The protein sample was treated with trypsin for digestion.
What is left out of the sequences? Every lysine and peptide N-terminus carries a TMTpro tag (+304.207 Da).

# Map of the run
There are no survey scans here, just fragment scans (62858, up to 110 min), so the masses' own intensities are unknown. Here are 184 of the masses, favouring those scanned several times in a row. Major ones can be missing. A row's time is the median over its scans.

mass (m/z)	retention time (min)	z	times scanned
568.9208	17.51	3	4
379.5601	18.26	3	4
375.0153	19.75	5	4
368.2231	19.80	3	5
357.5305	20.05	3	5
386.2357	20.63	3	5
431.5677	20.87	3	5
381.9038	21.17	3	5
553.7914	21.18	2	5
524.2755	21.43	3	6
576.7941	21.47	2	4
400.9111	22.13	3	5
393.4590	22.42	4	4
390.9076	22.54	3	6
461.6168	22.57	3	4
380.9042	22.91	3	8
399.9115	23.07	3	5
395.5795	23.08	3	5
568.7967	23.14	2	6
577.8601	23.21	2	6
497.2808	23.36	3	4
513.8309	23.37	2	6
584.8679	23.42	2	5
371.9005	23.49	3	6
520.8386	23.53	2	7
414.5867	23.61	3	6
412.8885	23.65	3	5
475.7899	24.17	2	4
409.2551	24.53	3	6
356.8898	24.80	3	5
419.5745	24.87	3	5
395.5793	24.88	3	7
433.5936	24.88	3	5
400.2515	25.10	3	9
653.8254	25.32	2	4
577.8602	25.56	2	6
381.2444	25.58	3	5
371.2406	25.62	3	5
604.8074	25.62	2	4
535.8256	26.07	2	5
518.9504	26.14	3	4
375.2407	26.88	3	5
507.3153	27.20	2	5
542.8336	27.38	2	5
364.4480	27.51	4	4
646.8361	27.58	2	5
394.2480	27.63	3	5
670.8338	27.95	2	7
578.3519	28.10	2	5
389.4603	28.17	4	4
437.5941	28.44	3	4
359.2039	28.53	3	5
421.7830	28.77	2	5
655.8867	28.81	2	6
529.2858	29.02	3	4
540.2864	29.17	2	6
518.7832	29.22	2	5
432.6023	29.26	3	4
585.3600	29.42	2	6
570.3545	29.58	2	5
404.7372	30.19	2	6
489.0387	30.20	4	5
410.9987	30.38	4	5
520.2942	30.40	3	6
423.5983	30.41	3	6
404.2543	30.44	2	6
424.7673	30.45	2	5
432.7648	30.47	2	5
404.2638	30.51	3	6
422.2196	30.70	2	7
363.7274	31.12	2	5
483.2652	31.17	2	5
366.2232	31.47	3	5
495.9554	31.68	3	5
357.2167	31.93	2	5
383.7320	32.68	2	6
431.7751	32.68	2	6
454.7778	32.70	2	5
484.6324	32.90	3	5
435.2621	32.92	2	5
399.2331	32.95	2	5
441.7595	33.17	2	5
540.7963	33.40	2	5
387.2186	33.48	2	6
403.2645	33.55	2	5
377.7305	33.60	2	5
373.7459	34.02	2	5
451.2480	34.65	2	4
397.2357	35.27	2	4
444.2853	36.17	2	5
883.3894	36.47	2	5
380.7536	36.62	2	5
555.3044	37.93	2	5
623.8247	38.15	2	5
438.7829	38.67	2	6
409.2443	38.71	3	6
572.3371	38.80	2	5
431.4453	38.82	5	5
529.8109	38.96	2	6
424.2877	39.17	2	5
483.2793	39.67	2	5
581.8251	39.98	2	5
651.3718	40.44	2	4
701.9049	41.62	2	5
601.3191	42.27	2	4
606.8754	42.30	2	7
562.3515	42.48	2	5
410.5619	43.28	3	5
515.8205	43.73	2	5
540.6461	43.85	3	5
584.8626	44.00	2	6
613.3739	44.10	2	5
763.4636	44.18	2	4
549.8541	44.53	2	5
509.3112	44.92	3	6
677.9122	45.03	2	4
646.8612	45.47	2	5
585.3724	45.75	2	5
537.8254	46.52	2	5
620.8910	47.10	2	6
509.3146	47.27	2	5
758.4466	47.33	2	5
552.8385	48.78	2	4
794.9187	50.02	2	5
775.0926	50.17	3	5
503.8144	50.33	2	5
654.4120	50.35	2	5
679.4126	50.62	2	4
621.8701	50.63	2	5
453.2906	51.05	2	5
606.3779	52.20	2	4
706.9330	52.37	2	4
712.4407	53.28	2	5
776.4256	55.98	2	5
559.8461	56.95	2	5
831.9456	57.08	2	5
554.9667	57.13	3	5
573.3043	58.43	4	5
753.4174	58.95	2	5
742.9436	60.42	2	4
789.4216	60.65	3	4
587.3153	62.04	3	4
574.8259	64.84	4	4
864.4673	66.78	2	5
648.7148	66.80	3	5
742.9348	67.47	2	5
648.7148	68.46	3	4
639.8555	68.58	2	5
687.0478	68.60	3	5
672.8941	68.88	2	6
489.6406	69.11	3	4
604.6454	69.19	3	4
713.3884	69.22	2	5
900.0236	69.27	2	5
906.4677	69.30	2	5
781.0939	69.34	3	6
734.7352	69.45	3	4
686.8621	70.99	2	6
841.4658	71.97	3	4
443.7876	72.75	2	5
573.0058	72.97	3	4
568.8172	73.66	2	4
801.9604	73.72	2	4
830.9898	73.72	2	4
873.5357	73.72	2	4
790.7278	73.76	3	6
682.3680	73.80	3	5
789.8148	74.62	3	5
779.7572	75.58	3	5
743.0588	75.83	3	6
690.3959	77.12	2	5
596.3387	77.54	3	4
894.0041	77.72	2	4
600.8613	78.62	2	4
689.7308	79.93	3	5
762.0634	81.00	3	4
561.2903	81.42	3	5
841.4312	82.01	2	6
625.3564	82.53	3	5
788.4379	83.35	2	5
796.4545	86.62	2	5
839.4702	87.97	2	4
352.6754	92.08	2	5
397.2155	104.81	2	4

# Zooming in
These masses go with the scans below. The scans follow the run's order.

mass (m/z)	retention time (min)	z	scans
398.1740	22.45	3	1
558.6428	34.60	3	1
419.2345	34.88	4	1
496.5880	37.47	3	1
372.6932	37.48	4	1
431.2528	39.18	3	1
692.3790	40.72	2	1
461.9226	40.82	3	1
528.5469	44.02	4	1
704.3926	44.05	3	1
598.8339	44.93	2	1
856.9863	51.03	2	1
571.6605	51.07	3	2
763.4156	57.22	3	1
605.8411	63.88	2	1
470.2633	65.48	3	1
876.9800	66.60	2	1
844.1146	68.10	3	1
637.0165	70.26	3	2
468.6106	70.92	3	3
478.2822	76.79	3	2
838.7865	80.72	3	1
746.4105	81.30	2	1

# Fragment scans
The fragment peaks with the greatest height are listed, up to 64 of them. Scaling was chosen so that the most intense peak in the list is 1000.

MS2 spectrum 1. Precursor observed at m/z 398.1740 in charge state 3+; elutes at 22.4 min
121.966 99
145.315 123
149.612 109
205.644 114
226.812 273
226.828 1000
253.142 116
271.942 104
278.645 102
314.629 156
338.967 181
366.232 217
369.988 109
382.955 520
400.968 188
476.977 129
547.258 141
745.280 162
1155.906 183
Match: no confident match

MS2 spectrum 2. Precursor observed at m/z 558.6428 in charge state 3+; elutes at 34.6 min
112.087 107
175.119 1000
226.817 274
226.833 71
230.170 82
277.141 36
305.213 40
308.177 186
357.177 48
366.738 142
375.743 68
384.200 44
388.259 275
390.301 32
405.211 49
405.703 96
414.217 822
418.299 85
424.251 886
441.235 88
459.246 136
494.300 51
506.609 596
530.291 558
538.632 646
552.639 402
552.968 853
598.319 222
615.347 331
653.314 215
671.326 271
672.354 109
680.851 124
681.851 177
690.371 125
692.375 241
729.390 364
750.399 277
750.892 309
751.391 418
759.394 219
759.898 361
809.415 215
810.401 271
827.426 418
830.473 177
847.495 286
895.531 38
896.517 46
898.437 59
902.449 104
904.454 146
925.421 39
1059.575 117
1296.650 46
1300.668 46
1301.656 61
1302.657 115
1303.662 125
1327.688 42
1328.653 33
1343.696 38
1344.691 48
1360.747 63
Match: LTGRDPDFHRR (firm, 99%)
Annotated peaks: y1 175.119, b5 2+ 424.251, precursor-NH3 3+ 552.968, y6 2+ 414.217, b7 2+ 530.291, y6 827.426, precursor-H2O 3+ 552.639, y4 615.347, b5 847.495, b10 2+ 750.399, y6-NH3 810.401, y4-NH3 598.319, internal-PDFHR 653.314, y6-H2O 809.415, y4 2+ 308.177, b5-NH3 830.473, b4 2+ 366.738, b7 1059.575, b9 2+ 672.354, Imm-R-NH3 112.087, y6-NH3 2+ 405.703, internal-FHR 441.235, b1 418.299, y6-H2O 2+ 405.211, b9 iso1 1344.691, y5-NH3 2+ 357.177, whole tag 305.213, y7-NH3 925.421, b9 1343.696, a1 390.301

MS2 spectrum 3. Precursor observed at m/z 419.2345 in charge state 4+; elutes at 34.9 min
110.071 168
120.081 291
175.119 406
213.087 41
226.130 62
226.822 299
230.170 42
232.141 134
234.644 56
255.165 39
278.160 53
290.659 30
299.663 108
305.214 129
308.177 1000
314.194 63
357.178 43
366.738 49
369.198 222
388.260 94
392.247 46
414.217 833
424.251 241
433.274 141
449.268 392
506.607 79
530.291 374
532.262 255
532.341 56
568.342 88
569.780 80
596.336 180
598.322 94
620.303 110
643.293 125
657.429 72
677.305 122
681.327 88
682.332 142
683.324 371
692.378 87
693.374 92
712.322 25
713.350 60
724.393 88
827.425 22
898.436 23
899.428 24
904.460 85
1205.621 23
Same neutral mass as scan 2, in a different charge state and at about the same time. Shared peaks include that scan's b4 2+, b5 2+, b7 2+, y1, y4 2+, y6 and y6 2+.
Match: LTGRDPDFHRR (good, 95%)
Annotated peaks: y4 2+ 308.177, y6 2+ 414.217, y1 175.119, b7 2+ 530.291, Imm-F 120.081, b5 2+ 424.251, Imm-H 110.071, whole tag 305.214, y10-NH3 2+ 620.303, y4-NH3 2+ 299.663, y4-NH3 598.322, y9-NH3 2+ 569.780, y2-NH3 314.194, y3-NH3 2+ 226.130, y5-NH3 713.350, y3 2+ 234.644, b4 2+ 366.738, y5-NH3 2+ 357.178, internal-DP 213.087, y6 827.425
Further peaks fit a co-eluting peptide: SGFQYHGR [z=3] - y2 232.141, y3 369.198, b2 449.268, y4 532.262, b3 596.336, b4 724.393

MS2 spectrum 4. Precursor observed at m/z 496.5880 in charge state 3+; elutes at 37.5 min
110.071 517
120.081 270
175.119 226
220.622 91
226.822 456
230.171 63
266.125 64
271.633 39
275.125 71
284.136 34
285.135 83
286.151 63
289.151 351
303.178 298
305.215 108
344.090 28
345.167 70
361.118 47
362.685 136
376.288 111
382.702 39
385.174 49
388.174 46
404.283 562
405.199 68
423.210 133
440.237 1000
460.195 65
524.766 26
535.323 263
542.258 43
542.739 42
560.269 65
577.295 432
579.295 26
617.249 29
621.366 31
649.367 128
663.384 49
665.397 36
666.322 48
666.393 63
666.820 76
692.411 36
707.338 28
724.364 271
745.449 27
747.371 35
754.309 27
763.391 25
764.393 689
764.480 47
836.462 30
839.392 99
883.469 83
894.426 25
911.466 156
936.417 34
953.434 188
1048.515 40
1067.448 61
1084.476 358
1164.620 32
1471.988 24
Match: VMNDFHHQR (firm, 99%)
Annotated peaks: y3 440.237, b4 764.393, b1 404.283, Imm-H 110.071, y4 577.295, y8 1084.476, y4 2+ 289.151, y2 303.178, y5 724.364, Imm-F 120.081, b2 535.323, y1 175.119, y7 953.434, b5 911.466, y5 2+ 362.685, y3-NH3 423.210, b3 649.367, a1 376.288, whole tag 305.215, y6 839.392, y3 2+ 220.622, a5 883.469, internal-FH 285.135, internal-HH 275.125, y4-NH3 560.269, internal-HQ 266.125, y2-NH3 286.151, y8-NH3 1067.448, internal-MND 361.118, y8 2+ 542.739, b6 1048.515, b4-NH3 747.371, a3 621.366, y5-NH3 707.338, b6 2+ 524.766

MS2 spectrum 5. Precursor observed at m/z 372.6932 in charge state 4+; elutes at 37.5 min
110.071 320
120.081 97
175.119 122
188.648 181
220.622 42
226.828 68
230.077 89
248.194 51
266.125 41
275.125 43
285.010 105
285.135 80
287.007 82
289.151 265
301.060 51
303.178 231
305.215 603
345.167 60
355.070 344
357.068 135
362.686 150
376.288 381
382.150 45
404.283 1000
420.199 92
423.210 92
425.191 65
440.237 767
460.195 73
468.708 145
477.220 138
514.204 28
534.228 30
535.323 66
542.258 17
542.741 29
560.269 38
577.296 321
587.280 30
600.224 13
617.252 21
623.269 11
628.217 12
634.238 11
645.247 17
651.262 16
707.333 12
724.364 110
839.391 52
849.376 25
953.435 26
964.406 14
The same neutral mass as scan 4, at another charge and at about the same time. Shared peaks include that scan's y3 2+, y4, y4 2+, y5, y5 2+, y6, y7 and y8 2+.
Match: VMNDFHHQR (firm, 99%)
Annotated peaks: b1 404.283, y3 440.237, whole tag 305.215, a1 376.288, y4 577.296, Imm-H 110.071, y4 2+ 289.151, y2 303.178, y5 2+ 362.686, y7-NH3 2+ 468.708, y7 2+ 477.220, y1 175.119, y5 724.364, Imm-F 120.081, y6 2+ 420.199, y3-NH3 423.210, internal-ND 230.077, internal-FH 285.135, b2 535.323, y6 839.391, internal-HH 275.125, y3 2+ 220.622, internal-HQ 266.125, y4-NH3 560.269, y8-NH3 2+ 534.228, y8 2+ 542.741, internal-NDFH 514.204, y7 953.435, y5-NH3 707.333

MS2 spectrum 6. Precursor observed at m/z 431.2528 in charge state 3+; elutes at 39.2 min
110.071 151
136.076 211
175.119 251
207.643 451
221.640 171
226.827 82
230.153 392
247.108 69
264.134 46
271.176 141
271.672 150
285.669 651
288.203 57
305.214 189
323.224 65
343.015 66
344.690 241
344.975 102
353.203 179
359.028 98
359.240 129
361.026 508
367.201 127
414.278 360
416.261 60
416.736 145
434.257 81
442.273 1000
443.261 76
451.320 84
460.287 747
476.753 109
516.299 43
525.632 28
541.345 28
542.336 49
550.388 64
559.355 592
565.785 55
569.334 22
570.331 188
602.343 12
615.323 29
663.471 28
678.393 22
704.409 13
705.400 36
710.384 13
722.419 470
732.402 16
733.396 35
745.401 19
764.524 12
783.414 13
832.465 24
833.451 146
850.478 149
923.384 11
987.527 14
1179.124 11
Match: HQYVTAIR (firm, 99%)
Annotated peaks: b1 442.273, y4 460.287, b2 2+ 285.669, y5 559.355, y6 722.419, a1 414.278, y1 175.119, Imm-Y 136.076, whole tag 305.214, b2 570.331, y6-NH3 2+ 353.203, b1 2+ 221.640, Imm-H 110.071, y5-NH3 2+ 271.672, y7 850.478, y7-NH3 833.451, b4 2+ 416.736, y2-NH3 271.176, y3 359.240, b3 2+ 367.201, y4-NH3 443.261, y2 288.203, a2 542.336, a3 705.400, b3 733.396, y5-H2O 541.345, b4 832.465, b6-NH3 987.527, y6-H2O 704.409

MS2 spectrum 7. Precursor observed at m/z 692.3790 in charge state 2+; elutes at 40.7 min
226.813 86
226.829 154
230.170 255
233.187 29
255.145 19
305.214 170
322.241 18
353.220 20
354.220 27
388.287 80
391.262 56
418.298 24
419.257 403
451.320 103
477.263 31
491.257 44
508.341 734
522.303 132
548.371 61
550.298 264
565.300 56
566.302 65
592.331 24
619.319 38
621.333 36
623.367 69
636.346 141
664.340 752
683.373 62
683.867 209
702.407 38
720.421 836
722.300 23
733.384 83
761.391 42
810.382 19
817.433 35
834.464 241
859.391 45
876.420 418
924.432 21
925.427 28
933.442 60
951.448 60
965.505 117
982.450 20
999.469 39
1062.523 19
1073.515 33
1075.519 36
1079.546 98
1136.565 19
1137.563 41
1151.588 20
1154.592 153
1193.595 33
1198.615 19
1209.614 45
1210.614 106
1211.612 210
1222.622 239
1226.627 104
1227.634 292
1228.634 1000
Match: NMNPDGK (firm, 99%)
Annotated peaks: y4 720.421, b3 664.340, y2 508.341, b5 876.420, b1 419.257, b2 550.298, y5 834.464, precursor-NH3 2+ 683.867, whole tag 305.214, a3 636.346, a2 522.303, y6 965.505, y1 451.320, y3 623.367, precursor-H2O 2+ 683.373, b6 933.442, a1 391.262, b5-NH3 859.391, b4 761.391, y4-H2O 702.407, y5-NH3 817.433

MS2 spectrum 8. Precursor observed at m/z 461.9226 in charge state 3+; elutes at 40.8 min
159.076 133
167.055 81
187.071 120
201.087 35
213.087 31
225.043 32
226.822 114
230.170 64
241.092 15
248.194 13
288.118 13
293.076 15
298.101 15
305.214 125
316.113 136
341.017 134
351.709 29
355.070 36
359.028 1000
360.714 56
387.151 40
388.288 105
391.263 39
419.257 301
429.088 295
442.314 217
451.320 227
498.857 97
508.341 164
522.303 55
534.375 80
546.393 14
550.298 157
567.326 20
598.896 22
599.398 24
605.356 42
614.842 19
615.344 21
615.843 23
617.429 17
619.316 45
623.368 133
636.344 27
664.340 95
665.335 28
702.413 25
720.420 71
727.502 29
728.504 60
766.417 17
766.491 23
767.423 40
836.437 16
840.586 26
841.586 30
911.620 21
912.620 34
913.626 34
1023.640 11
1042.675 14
The same neutral mass as scan 7, at another charge and at about the same time. Shared peaks include scan 7's b1, b2, b3, y1, y2, y3 and y4.
Match: NMNPDGK (firm, 99%)
Annotated peaks: b1 419.257, y1 451.320, y2 508.341, b2 550.298, y3 623.368, whole tag 305.214, b3 664.340, y4 720.420, y4 2+ 360.714, a2 522.303, y3-H2O 605.356, a1 391.263, y4-H2O 2+ 351.709, a3 636.344, y4-H2O 702.413

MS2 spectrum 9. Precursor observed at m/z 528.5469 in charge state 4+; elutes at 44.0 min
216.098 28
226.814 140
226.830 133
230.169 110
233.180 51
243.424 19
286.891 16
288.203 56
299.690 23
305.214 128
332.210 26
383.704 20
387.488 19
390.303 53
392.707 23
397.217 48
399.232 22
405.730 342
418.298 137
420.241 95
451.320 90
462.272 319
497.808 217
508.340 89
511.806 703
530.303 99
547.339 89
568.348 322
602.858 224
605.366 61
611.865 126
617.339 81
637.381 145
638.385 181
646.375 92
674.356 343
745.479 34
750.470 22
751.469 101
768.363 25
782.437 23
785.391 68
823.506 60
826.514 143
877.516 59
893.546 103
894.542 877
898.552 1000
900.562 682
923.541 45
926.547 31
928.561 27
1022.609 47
Match: RHPDLVISSQGSNQLR (firm, 99%)
Annotated peaks: b6 2+ 511.806, y6 674.356, b4 2+ 405.730, b7 2+ 568.348, b5 2+ 462.272, b8-H2O 2+ 602.858, whole tag 305.214, b8 2+ 611.865, y4 530.303, b9-H2O 2+ 646.375, y5 617.339, y7-NH3 785.391, y2 288.203, b4-NH3 2+ 397.217, b6 1022.609, b5 923.541, y7-H2O 2+ 392.707, b2 2+ 299.690, b12-H2O 2+ 782.437, y3-NH3 399.232

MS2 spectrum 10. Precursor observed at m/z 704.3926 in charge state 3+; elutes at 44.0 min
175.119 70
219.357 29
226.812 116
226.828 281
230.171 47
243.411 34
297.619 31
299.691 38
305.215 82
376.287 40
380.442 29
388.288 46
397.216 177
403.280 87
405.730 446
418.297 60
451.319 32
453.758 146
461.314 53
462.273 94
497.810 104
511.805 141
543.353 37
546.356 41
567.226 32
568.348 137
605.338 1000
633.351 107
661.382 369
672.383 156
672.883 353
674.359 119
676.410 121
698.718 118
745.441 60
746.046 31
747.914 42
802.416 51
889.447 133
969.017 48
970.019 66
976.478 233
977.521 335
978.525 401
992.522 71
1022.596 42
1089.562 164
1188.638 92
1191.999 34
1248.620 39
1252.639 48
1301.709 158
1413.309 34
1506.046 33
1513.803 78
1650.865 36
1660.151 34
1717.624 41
Same neutral mass as scan 9, in a different charge state and at about the same time. Recurring here: that scan's b2 2+, b4 2+, b5 2+, b6, b6 2+, b7 2+ and y6.
Match: RHPDLVISSQGSNQLR (firm, 99%)
Annotated peaks: b4 2+ 405.730, y9 976.478, b4-NH3 2+ 397.216, y10 1089.562, y12 1301.709, b5-NH3 2+ 453.758, b6 2+ 511.805, b7 2+ 568.348, y8 889.447, y6 674.359, precursor-NH3 3+ 698.718, b5 2+ 462.273, y11 1188.638, whole tag 305.215, y14 1513.803, y1 175.119, b1 461.314, y7 802.416, b15 2+ 969.017, b6 1022.596, b11 2+ 747.914, b2 2+ 299.691, y15 1650.865

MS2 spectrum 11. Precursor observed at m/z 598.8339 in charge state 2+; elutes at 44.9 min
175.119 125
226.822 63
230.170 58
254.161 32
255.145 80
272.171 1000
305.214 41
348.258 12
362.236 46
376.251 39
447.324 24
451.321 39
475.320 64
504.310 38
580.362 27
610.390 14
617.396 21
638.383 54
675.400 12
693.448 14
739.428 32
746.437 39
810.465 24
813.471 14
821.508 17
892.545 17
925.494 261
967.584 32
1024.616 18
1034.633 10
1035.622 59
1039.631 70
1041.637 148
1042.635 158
Match: GLYTADPR (good, 95%)
Annotated peaks: y2 272.171, b6 925.494, y1 175.119, y2-NH3 255.145, b2 475.320, b3 638.383, b1 362.236, whole tag 305.214, y2-H2O 254.161, b4 739.428, b5 810.465, a2 447.324, a3 610.390

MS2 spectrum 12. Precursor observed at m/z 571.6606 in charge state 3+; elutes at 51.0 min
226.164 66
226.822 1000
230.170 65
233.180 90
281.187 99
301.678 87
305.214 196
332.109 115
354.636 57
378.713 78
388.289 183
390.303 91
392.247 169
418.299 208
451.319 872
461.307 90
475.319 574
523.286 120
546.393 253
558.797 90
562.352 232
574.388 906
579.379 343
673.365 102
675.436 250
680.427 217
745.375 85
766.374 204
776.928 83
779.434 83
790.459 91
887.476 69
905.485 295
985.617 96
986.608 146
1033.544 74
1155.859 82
Match: LGVTN(+0.98)DQTQK (firm, 98%)
Annotated peaks: b3 574.388, y1 451.319, b2 475.319, y2 579.379, b6 905.485, a3 546.393, b4 675.436, y2-NH3 562.352, y3 680.427, b1 418.299, whole tag 305.214, internal-TN(+0.98)D 332.109, a1 390.303, b5 790.459, b7 1033.544, b6-H2O 887.476, y1 2+ 226.164

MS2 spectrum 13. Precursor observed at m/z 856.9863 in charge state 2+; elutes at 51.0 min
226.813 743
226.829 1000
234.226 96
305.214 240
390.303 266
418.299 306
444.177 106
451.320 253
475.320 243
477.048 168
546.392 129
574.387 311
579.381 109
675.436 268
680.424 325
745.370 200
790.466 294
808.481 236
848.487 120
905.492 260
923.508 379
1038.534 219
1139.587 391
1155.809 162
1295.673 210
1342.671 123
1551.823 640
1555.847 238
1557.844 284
Same neutral mass as scan 12, in a different charge state and at about the same time. The peaks in common include that scan's b2, b3, b4, b5, b6, y1, y2 and y3.
Match: LGVTN(+0.98)DQTQK (firm, 99%)
Annotated peaks: y7 1139.587, y5 923.508, y3 680.424, b3 574.387, b1 418.299, b5 790.466, b4 675.436, a1 390.303, b6 905.492, y1 451.320, b2 475.320, whole tag 305.214, y4 808.481, y6 1038.534, y9 1295.673, a3 546.392, precursor-NH3 2+ 848.487, y2 579.381

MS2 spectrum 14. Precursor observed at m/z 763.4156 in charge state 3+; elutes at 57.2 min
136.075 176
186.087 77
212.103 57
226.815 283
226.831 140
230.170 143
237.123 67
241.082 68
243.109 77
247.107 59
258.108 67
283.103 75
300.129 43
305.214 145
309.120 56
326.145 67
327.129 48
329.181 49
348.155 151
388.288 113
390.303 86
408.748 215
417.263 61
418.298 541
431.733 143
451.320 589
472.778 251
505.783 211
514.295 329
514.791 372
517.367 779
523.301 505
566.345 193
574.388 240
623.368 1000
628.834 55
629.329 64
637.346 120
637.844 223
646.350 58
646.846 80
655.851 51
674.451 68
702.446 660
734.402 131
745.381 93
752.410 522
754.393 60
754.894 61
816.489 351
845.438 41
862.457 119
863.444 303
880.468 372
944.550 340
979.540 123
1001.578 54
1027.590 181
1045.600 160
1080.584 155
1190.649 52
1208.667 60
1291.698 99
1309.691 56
Match: LVGQNQTYTVQEGDK (firm, 99%)
Annotated peaks: y3 623.368, b2 517.367, b4 702.446, y1 451.320, b1 418.298, y4 752.410, y5 880.468, b5 816.489, b6 944.550, y5-NH3 863.444, b3 574.388, y2 566.345, b7-H2O 1027.590, Imm-Y 136.075, b7 1045.600, y7 1080.584, whole tag 305.214, y5-H2O 2+ 431.733, y4-H2O 734.402, y6 979.540, y5-H2O 862.457, b9-H2O 1291.698, a1 390.303, internal-QN 243.109, internal-GQ 186.087, a4 674.451, internal-QE 258.108, b8 1208.667, b8-H2O 1190.649, internal-TVQ 329.181, internal-GQN 300.129

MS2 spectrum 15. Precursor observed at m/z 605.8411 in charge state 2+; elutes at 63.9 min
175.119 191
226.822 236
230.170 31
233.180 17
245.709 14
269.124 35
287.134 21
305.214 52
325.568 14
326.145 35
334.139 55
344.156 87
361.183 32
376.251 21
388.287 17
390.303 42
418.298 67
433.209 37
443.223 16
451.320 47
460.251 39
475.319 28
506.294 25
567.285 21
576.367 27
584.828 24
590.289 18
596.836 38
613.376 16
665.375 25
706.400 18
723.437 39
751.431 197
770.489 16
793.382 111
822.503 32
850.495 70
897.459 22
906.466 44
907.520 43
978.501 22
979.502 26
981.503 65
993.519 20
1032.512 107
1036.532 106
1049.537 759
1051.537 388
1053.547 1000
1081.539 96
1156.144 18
Match: LGEFVGER (firm, 99%)
Annotated peaks: b4 751.431, y1 175.119, y7 793.382, y3-NH3 344.156, b5 850.495, b1 418.298, internal-GEF 334.139, whole tag 305.214, b6 907.520, a1 390.303, a4 723.437, y4 460.251, precursor-H2O 2+ 596.836, internal-GEFV 433.209, a5 822.503, y3 361.183, b2 475.319, a3 576.367, y2-NH3 287.134, y5-NH3 590.289, y4-NH3 443.223

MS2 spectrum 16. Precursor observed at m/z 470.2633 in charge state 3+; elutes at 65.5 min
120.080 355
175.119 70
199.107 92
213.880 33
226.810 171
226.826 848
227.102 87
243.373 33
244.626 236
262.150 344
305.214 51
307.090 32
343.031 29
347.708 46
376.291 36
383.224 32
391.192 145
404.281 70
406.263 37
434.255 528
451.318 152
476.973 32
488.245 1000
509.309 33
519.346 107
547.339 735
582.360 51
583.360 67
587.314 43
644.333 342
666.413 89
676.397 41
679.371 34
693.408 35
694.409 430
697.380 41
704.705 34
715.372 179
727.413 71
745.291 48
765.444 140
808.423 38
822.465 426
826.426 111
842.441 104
Match: ELFAGVPESR (firm, 99%)
Annotated peaks: y4 488.245, b2 547.339, b1 434.255, b3 694.409, b5 822.465, Imm-F 120.080, y2 262.150, y6 644.333, y4 2+ 244.626, y7 715.372, y3 391.192, b4 765.444, a2 519.346, internal-PE-CO 199.107, a3 666.413, internal-PE 227.102, y1 175.119, whole tag 305.214, y5 587.314, b3-H2O 676.397, a1 406.263

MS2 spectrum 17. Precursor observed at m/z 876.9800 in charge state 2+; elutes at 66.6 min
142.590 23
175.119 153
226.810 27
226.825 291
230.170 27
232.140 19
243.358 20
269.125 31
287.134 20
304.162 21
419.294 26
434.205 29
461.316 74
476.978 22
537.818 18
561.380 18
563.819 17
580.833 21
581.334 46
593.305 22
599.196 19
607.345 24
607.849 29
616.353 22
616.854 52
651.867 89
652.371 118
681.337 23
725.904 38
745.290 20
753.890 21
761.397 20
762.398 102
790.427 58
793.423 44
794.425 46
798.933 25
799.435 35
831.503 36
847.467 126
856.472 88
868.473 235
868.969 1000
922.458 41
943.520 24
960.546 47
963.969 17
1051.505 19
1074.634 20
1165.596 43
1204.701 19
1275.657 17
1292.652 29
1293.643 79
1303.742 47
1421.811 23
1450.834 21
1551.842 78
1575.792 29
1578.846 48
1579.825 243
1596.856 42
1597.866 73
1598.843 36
Match: RQIEEISAAFER (firm, 99%)
Annotated peaks: precursor-NH3 2+ 868.473, y1 175.119, b9 2+ iso1 652.371, b9 2+ 651.867, b1 461.316, b11 1578.846, b5 960.546, y7 793.423, y8 922.458, b4 831.503, y3-NH3 434.205, b8-H2O 2+ iso1 607.849, y11 1292.652, b8-H2O 2+ 607.345, b5-NH3 943.520, b8 2+ 616.353, y5 593.305, y2 304.162, b7 2+ 580.833, y2-NH3 287.134, y9 1051.505, a2 561.380

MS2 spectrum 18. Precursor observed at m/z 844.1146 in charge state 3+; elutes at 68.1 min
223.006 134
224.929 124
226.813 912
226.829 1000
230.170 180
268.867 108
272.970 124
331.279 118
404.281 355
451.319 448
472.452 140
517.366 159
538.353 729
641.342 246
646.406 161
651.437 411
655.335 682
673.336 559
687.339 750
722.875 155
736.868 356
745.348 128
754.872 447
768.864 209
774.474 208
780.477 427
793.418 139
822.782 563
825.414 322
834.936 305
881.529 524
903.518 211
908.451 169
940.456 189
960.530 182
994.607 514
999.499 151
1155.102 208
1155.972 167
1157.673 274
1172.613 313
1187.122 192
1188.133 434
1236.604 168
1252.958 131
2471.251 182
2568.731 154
Match: VLEQEGM(+15.99)EHYLTEISK (firm, 99%)
Annotated peaks: b9 2+ 687.339, y2 538.353, precursor-CH4SO 3+ 822.782, y5 881.529, y6 994.607, y1 451.319, y4 780.477, y3 651.437, b1 404.281, b11 2+ 825.414, b8-CH4SO 1172.613, y7 1157.673, b5 903.518, b10 2+ 768.864, b4 774.474, b13 2+ 940.456, b6 960.530, b8 1236.604, b3 646.406, b2 517.366

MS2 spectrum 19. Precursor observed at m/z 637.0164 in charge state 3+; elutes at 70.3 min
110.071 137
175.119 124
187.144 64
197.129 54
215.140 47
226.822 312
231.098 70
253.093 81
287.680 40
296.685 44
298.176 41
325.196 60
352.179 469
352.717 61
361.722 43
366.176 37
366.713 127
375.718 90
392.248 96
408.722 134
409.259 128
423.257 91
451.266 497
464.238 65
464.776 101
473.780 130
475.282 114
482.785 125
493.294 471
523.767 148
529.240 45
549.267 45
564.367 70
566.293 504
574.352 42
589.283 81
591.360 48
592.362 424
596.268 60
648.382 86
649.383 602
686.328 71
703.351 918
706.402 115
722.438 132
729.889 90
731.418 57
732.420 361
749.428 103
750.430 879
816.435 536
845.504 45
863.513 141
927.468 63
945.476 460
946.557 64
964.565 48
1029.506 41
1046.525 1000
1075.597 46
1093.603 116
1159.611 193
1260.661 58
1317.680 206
Match: STVGTITEIHDYLR (firm, 99%)
Annotated peaks: y8 1046.525, y5 703.351, b5 750.430, b4 649.383, y6 816.435, y4 566.293, y3 451.266, b2 493.294, y5 2+ 352.179, y7 945.476, b3 592.362, b5-H2O 732.420, y11 1317.680, y9 1159.611, y8 2+ 523.767, b6 863.513, Imm-H 110.071, y6 2+ 408.722, a5 722.438, y1 175.119, b8 1093.603, b2-H2O 475.282, b1 392.248, b11 2+ 729.889, internal-HD 253.093, y5-NH3 686.328, internal-TE 231.098, a3 564.367, y7-H2O 2+ 464.238, internal-TI-CO 187.144, b7-H2O 946.557, y7-H2O 927.468, y10 1260.661, internal-TI-H2O 197.129, b7 964.565, internal-TI 215.140, b8-H2O 1075.597, b6-H2O 845.504, y4-NH3 549.267, internal-IHDY 529.240, b3-H2O 574.352, y8-NH3 1029.506, internal-IHD 366.176

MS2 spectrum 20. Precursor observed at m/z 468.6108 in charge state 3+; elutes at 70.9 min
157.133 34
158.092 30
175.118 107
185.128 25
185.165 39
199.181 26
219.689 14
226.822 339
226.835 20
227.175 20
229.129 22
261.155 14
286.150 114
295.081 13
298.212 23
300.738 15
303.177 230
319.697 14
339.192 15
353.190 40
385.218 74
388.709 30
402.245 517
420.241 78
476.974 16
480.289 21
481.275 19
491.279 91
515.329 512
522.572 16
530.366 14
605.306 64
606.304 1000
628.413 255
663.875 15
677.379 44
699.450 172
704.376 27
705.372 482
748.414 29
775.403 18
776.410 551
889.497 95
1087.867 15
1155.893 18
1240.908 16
Match: DADVALLVGAR (firm, 99%)
Annotated peaks: b3 606.304, b5 776.410, y4 402.245, y5 515.329, b4 705.372, y6 628.413, y3 303.177, y7 699.450, y3-NH3 286.150, y1 175.118, b6 889.497, b2 491.279, b1 420.241, y4-NH3 385.218, a4 677.379, internal-AL-CO 157.133, y1-NH3 158.092, a5 748.414, internal-LL-CO 199.181, internal-AL 185.128, internal-ALL 298.212, y2-NH3 229.129, internal-LL 227.175

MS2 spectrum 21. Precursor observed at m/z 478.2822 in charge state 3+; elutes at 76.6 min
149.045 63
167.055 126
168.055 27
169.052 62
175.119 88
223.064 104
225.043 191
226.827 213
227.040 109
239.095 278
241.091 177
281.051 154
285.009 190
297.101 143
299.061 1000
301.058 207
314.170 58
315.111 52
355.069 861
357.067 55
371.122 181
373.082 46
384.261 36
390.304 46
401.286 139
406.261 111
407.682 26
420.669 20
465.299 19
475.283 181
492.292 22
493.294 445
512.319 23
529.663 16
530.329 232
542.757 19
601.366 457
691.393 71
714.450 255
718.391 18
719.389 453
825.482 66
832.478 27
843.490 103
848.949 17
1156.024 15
Match: TSPELAELLR (firm, 99%)
Annotated peaks: y5 601.366, b4 719.389, b2 493.294, y6 714.450, y4 530.329, b2-H2O 475.283, y3 401.286, b1 406.261, y7 843.490, y1 175.119, a4 691.393, y7-H2O 825.482, internal-ELA 314.170, y3-NH3 384.261, b5 832.478, y4-H2O 512.319, a2 465.299

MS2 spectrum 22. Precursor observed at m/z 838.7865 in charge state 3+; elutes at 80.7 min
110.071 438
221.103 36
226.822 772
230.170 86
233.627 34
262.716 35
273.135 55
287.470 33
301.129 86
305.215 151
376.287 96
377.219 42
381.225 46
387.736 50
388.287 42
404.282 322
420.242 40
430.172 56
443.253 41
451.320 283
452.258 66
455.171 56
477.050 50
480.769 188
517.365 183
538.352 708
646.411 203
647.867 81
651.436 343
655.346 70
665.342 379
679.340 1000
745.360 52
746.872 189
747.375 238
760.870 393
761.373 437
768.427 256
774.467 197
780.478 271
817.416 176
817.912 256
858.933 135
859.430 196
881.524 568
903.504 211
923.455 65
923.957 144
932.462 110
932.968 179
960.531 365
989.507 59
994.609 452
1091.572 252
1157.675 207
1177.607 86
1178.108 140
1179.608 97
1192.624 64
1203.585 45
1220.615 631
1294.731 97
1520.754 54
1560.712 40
Against scan 18, this peptide measures about 15.98 Da lighter. The peaks in common include that scan's b6, y1, y2, y3, y4, y5, y6 and y7. Shifted by that mass, divided by the ion's charge: scan 18's b8 to 1220.615, b9 2+ to 679.340, b10 2+ to 760.870, b11 2+ to 817.416, b13 2+ to 932.462.
Match: VLEQEGMEHYLTEISK (firm, 99%)
Annotated peaks: b9 2+ 679.340, y2 538.352, b8 1220.615, y5 881.524, y6 994.609, Imm-H 110.071, b10 2+ iso1 761.373, b10 2+ 760.870, b6 960.531, y3 651.436, b1 404.282, y1 451.320, y4 780.478, b11 2+ iso1 817.912, b7 1091.572, b5 903.504, y7 1157.675, b3 646.411, b4 774.467, b12-NH3 2+ 859.430, b2 517.365, b13 2+ iso1 932.968, b11 2+ 817.416, whole tag 305.215, b12-H2O 2+ 858.933, b13 2+ 932.462, y8 1294.731, a1 376.287, internal-HY 301.129, y8 2+ 647.867, b13-H2O 2+ 923.455, a8 1192.624, internal-GMEH 455.171, internal-EHY 430.172, internal-HY-CO 273.135, b8-NH3 1203.585

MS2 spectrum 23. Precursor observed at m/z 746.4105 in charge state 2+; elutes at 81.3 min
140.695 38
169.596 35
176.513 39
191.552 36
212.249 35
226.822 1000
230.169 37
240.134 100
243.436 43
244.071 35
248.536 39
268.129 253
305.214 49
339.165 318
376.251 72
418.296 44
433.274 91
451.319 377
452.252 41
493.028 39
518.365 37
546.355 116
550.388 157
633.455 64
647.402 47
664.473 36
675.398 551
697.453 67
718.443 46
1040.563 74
Match: no peptide assigned

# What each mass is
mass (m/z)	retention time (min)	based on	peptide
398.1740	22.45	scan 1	not assigned
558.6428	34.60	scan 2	LTGRDPDFHRR
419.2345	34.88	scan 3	LTGRDPDFHRR
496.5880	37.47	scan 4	VMNDFHHQR
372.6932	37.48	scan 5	VMNDFHHQR
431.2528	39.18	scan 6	HQYVTAIR
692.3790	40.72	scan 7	NMNPDGK
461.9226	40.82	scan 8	NMNPDGK
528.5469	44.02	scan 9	RHPDLVISSQGSNQLR
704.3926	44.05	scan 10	RHPDLVISSQGSNQLR
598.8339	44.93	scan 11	GLYTADPR
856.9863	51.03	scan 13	LGVTN(+0.98)DQTQK
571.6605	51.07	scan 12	LGVTN(+0.98)DQTQK
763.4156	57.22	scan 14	LVGQNQTYTVQEGDK
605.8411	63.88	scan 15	LGEFVGER
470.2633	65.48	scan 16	ELFAGVPESR
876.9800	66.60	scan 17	RQIEEISAAFER
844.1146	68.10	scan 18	VLEQEGM(+15.99)EHYLTEISK
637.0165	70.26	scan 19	STVGTITEIHDYLR
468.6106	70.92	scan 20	DADVALLVGAR
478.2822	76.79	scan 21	TSPELAELLR
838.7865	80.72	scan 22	VLEQEGMEHYLTEISK
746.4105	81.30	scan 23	not assigned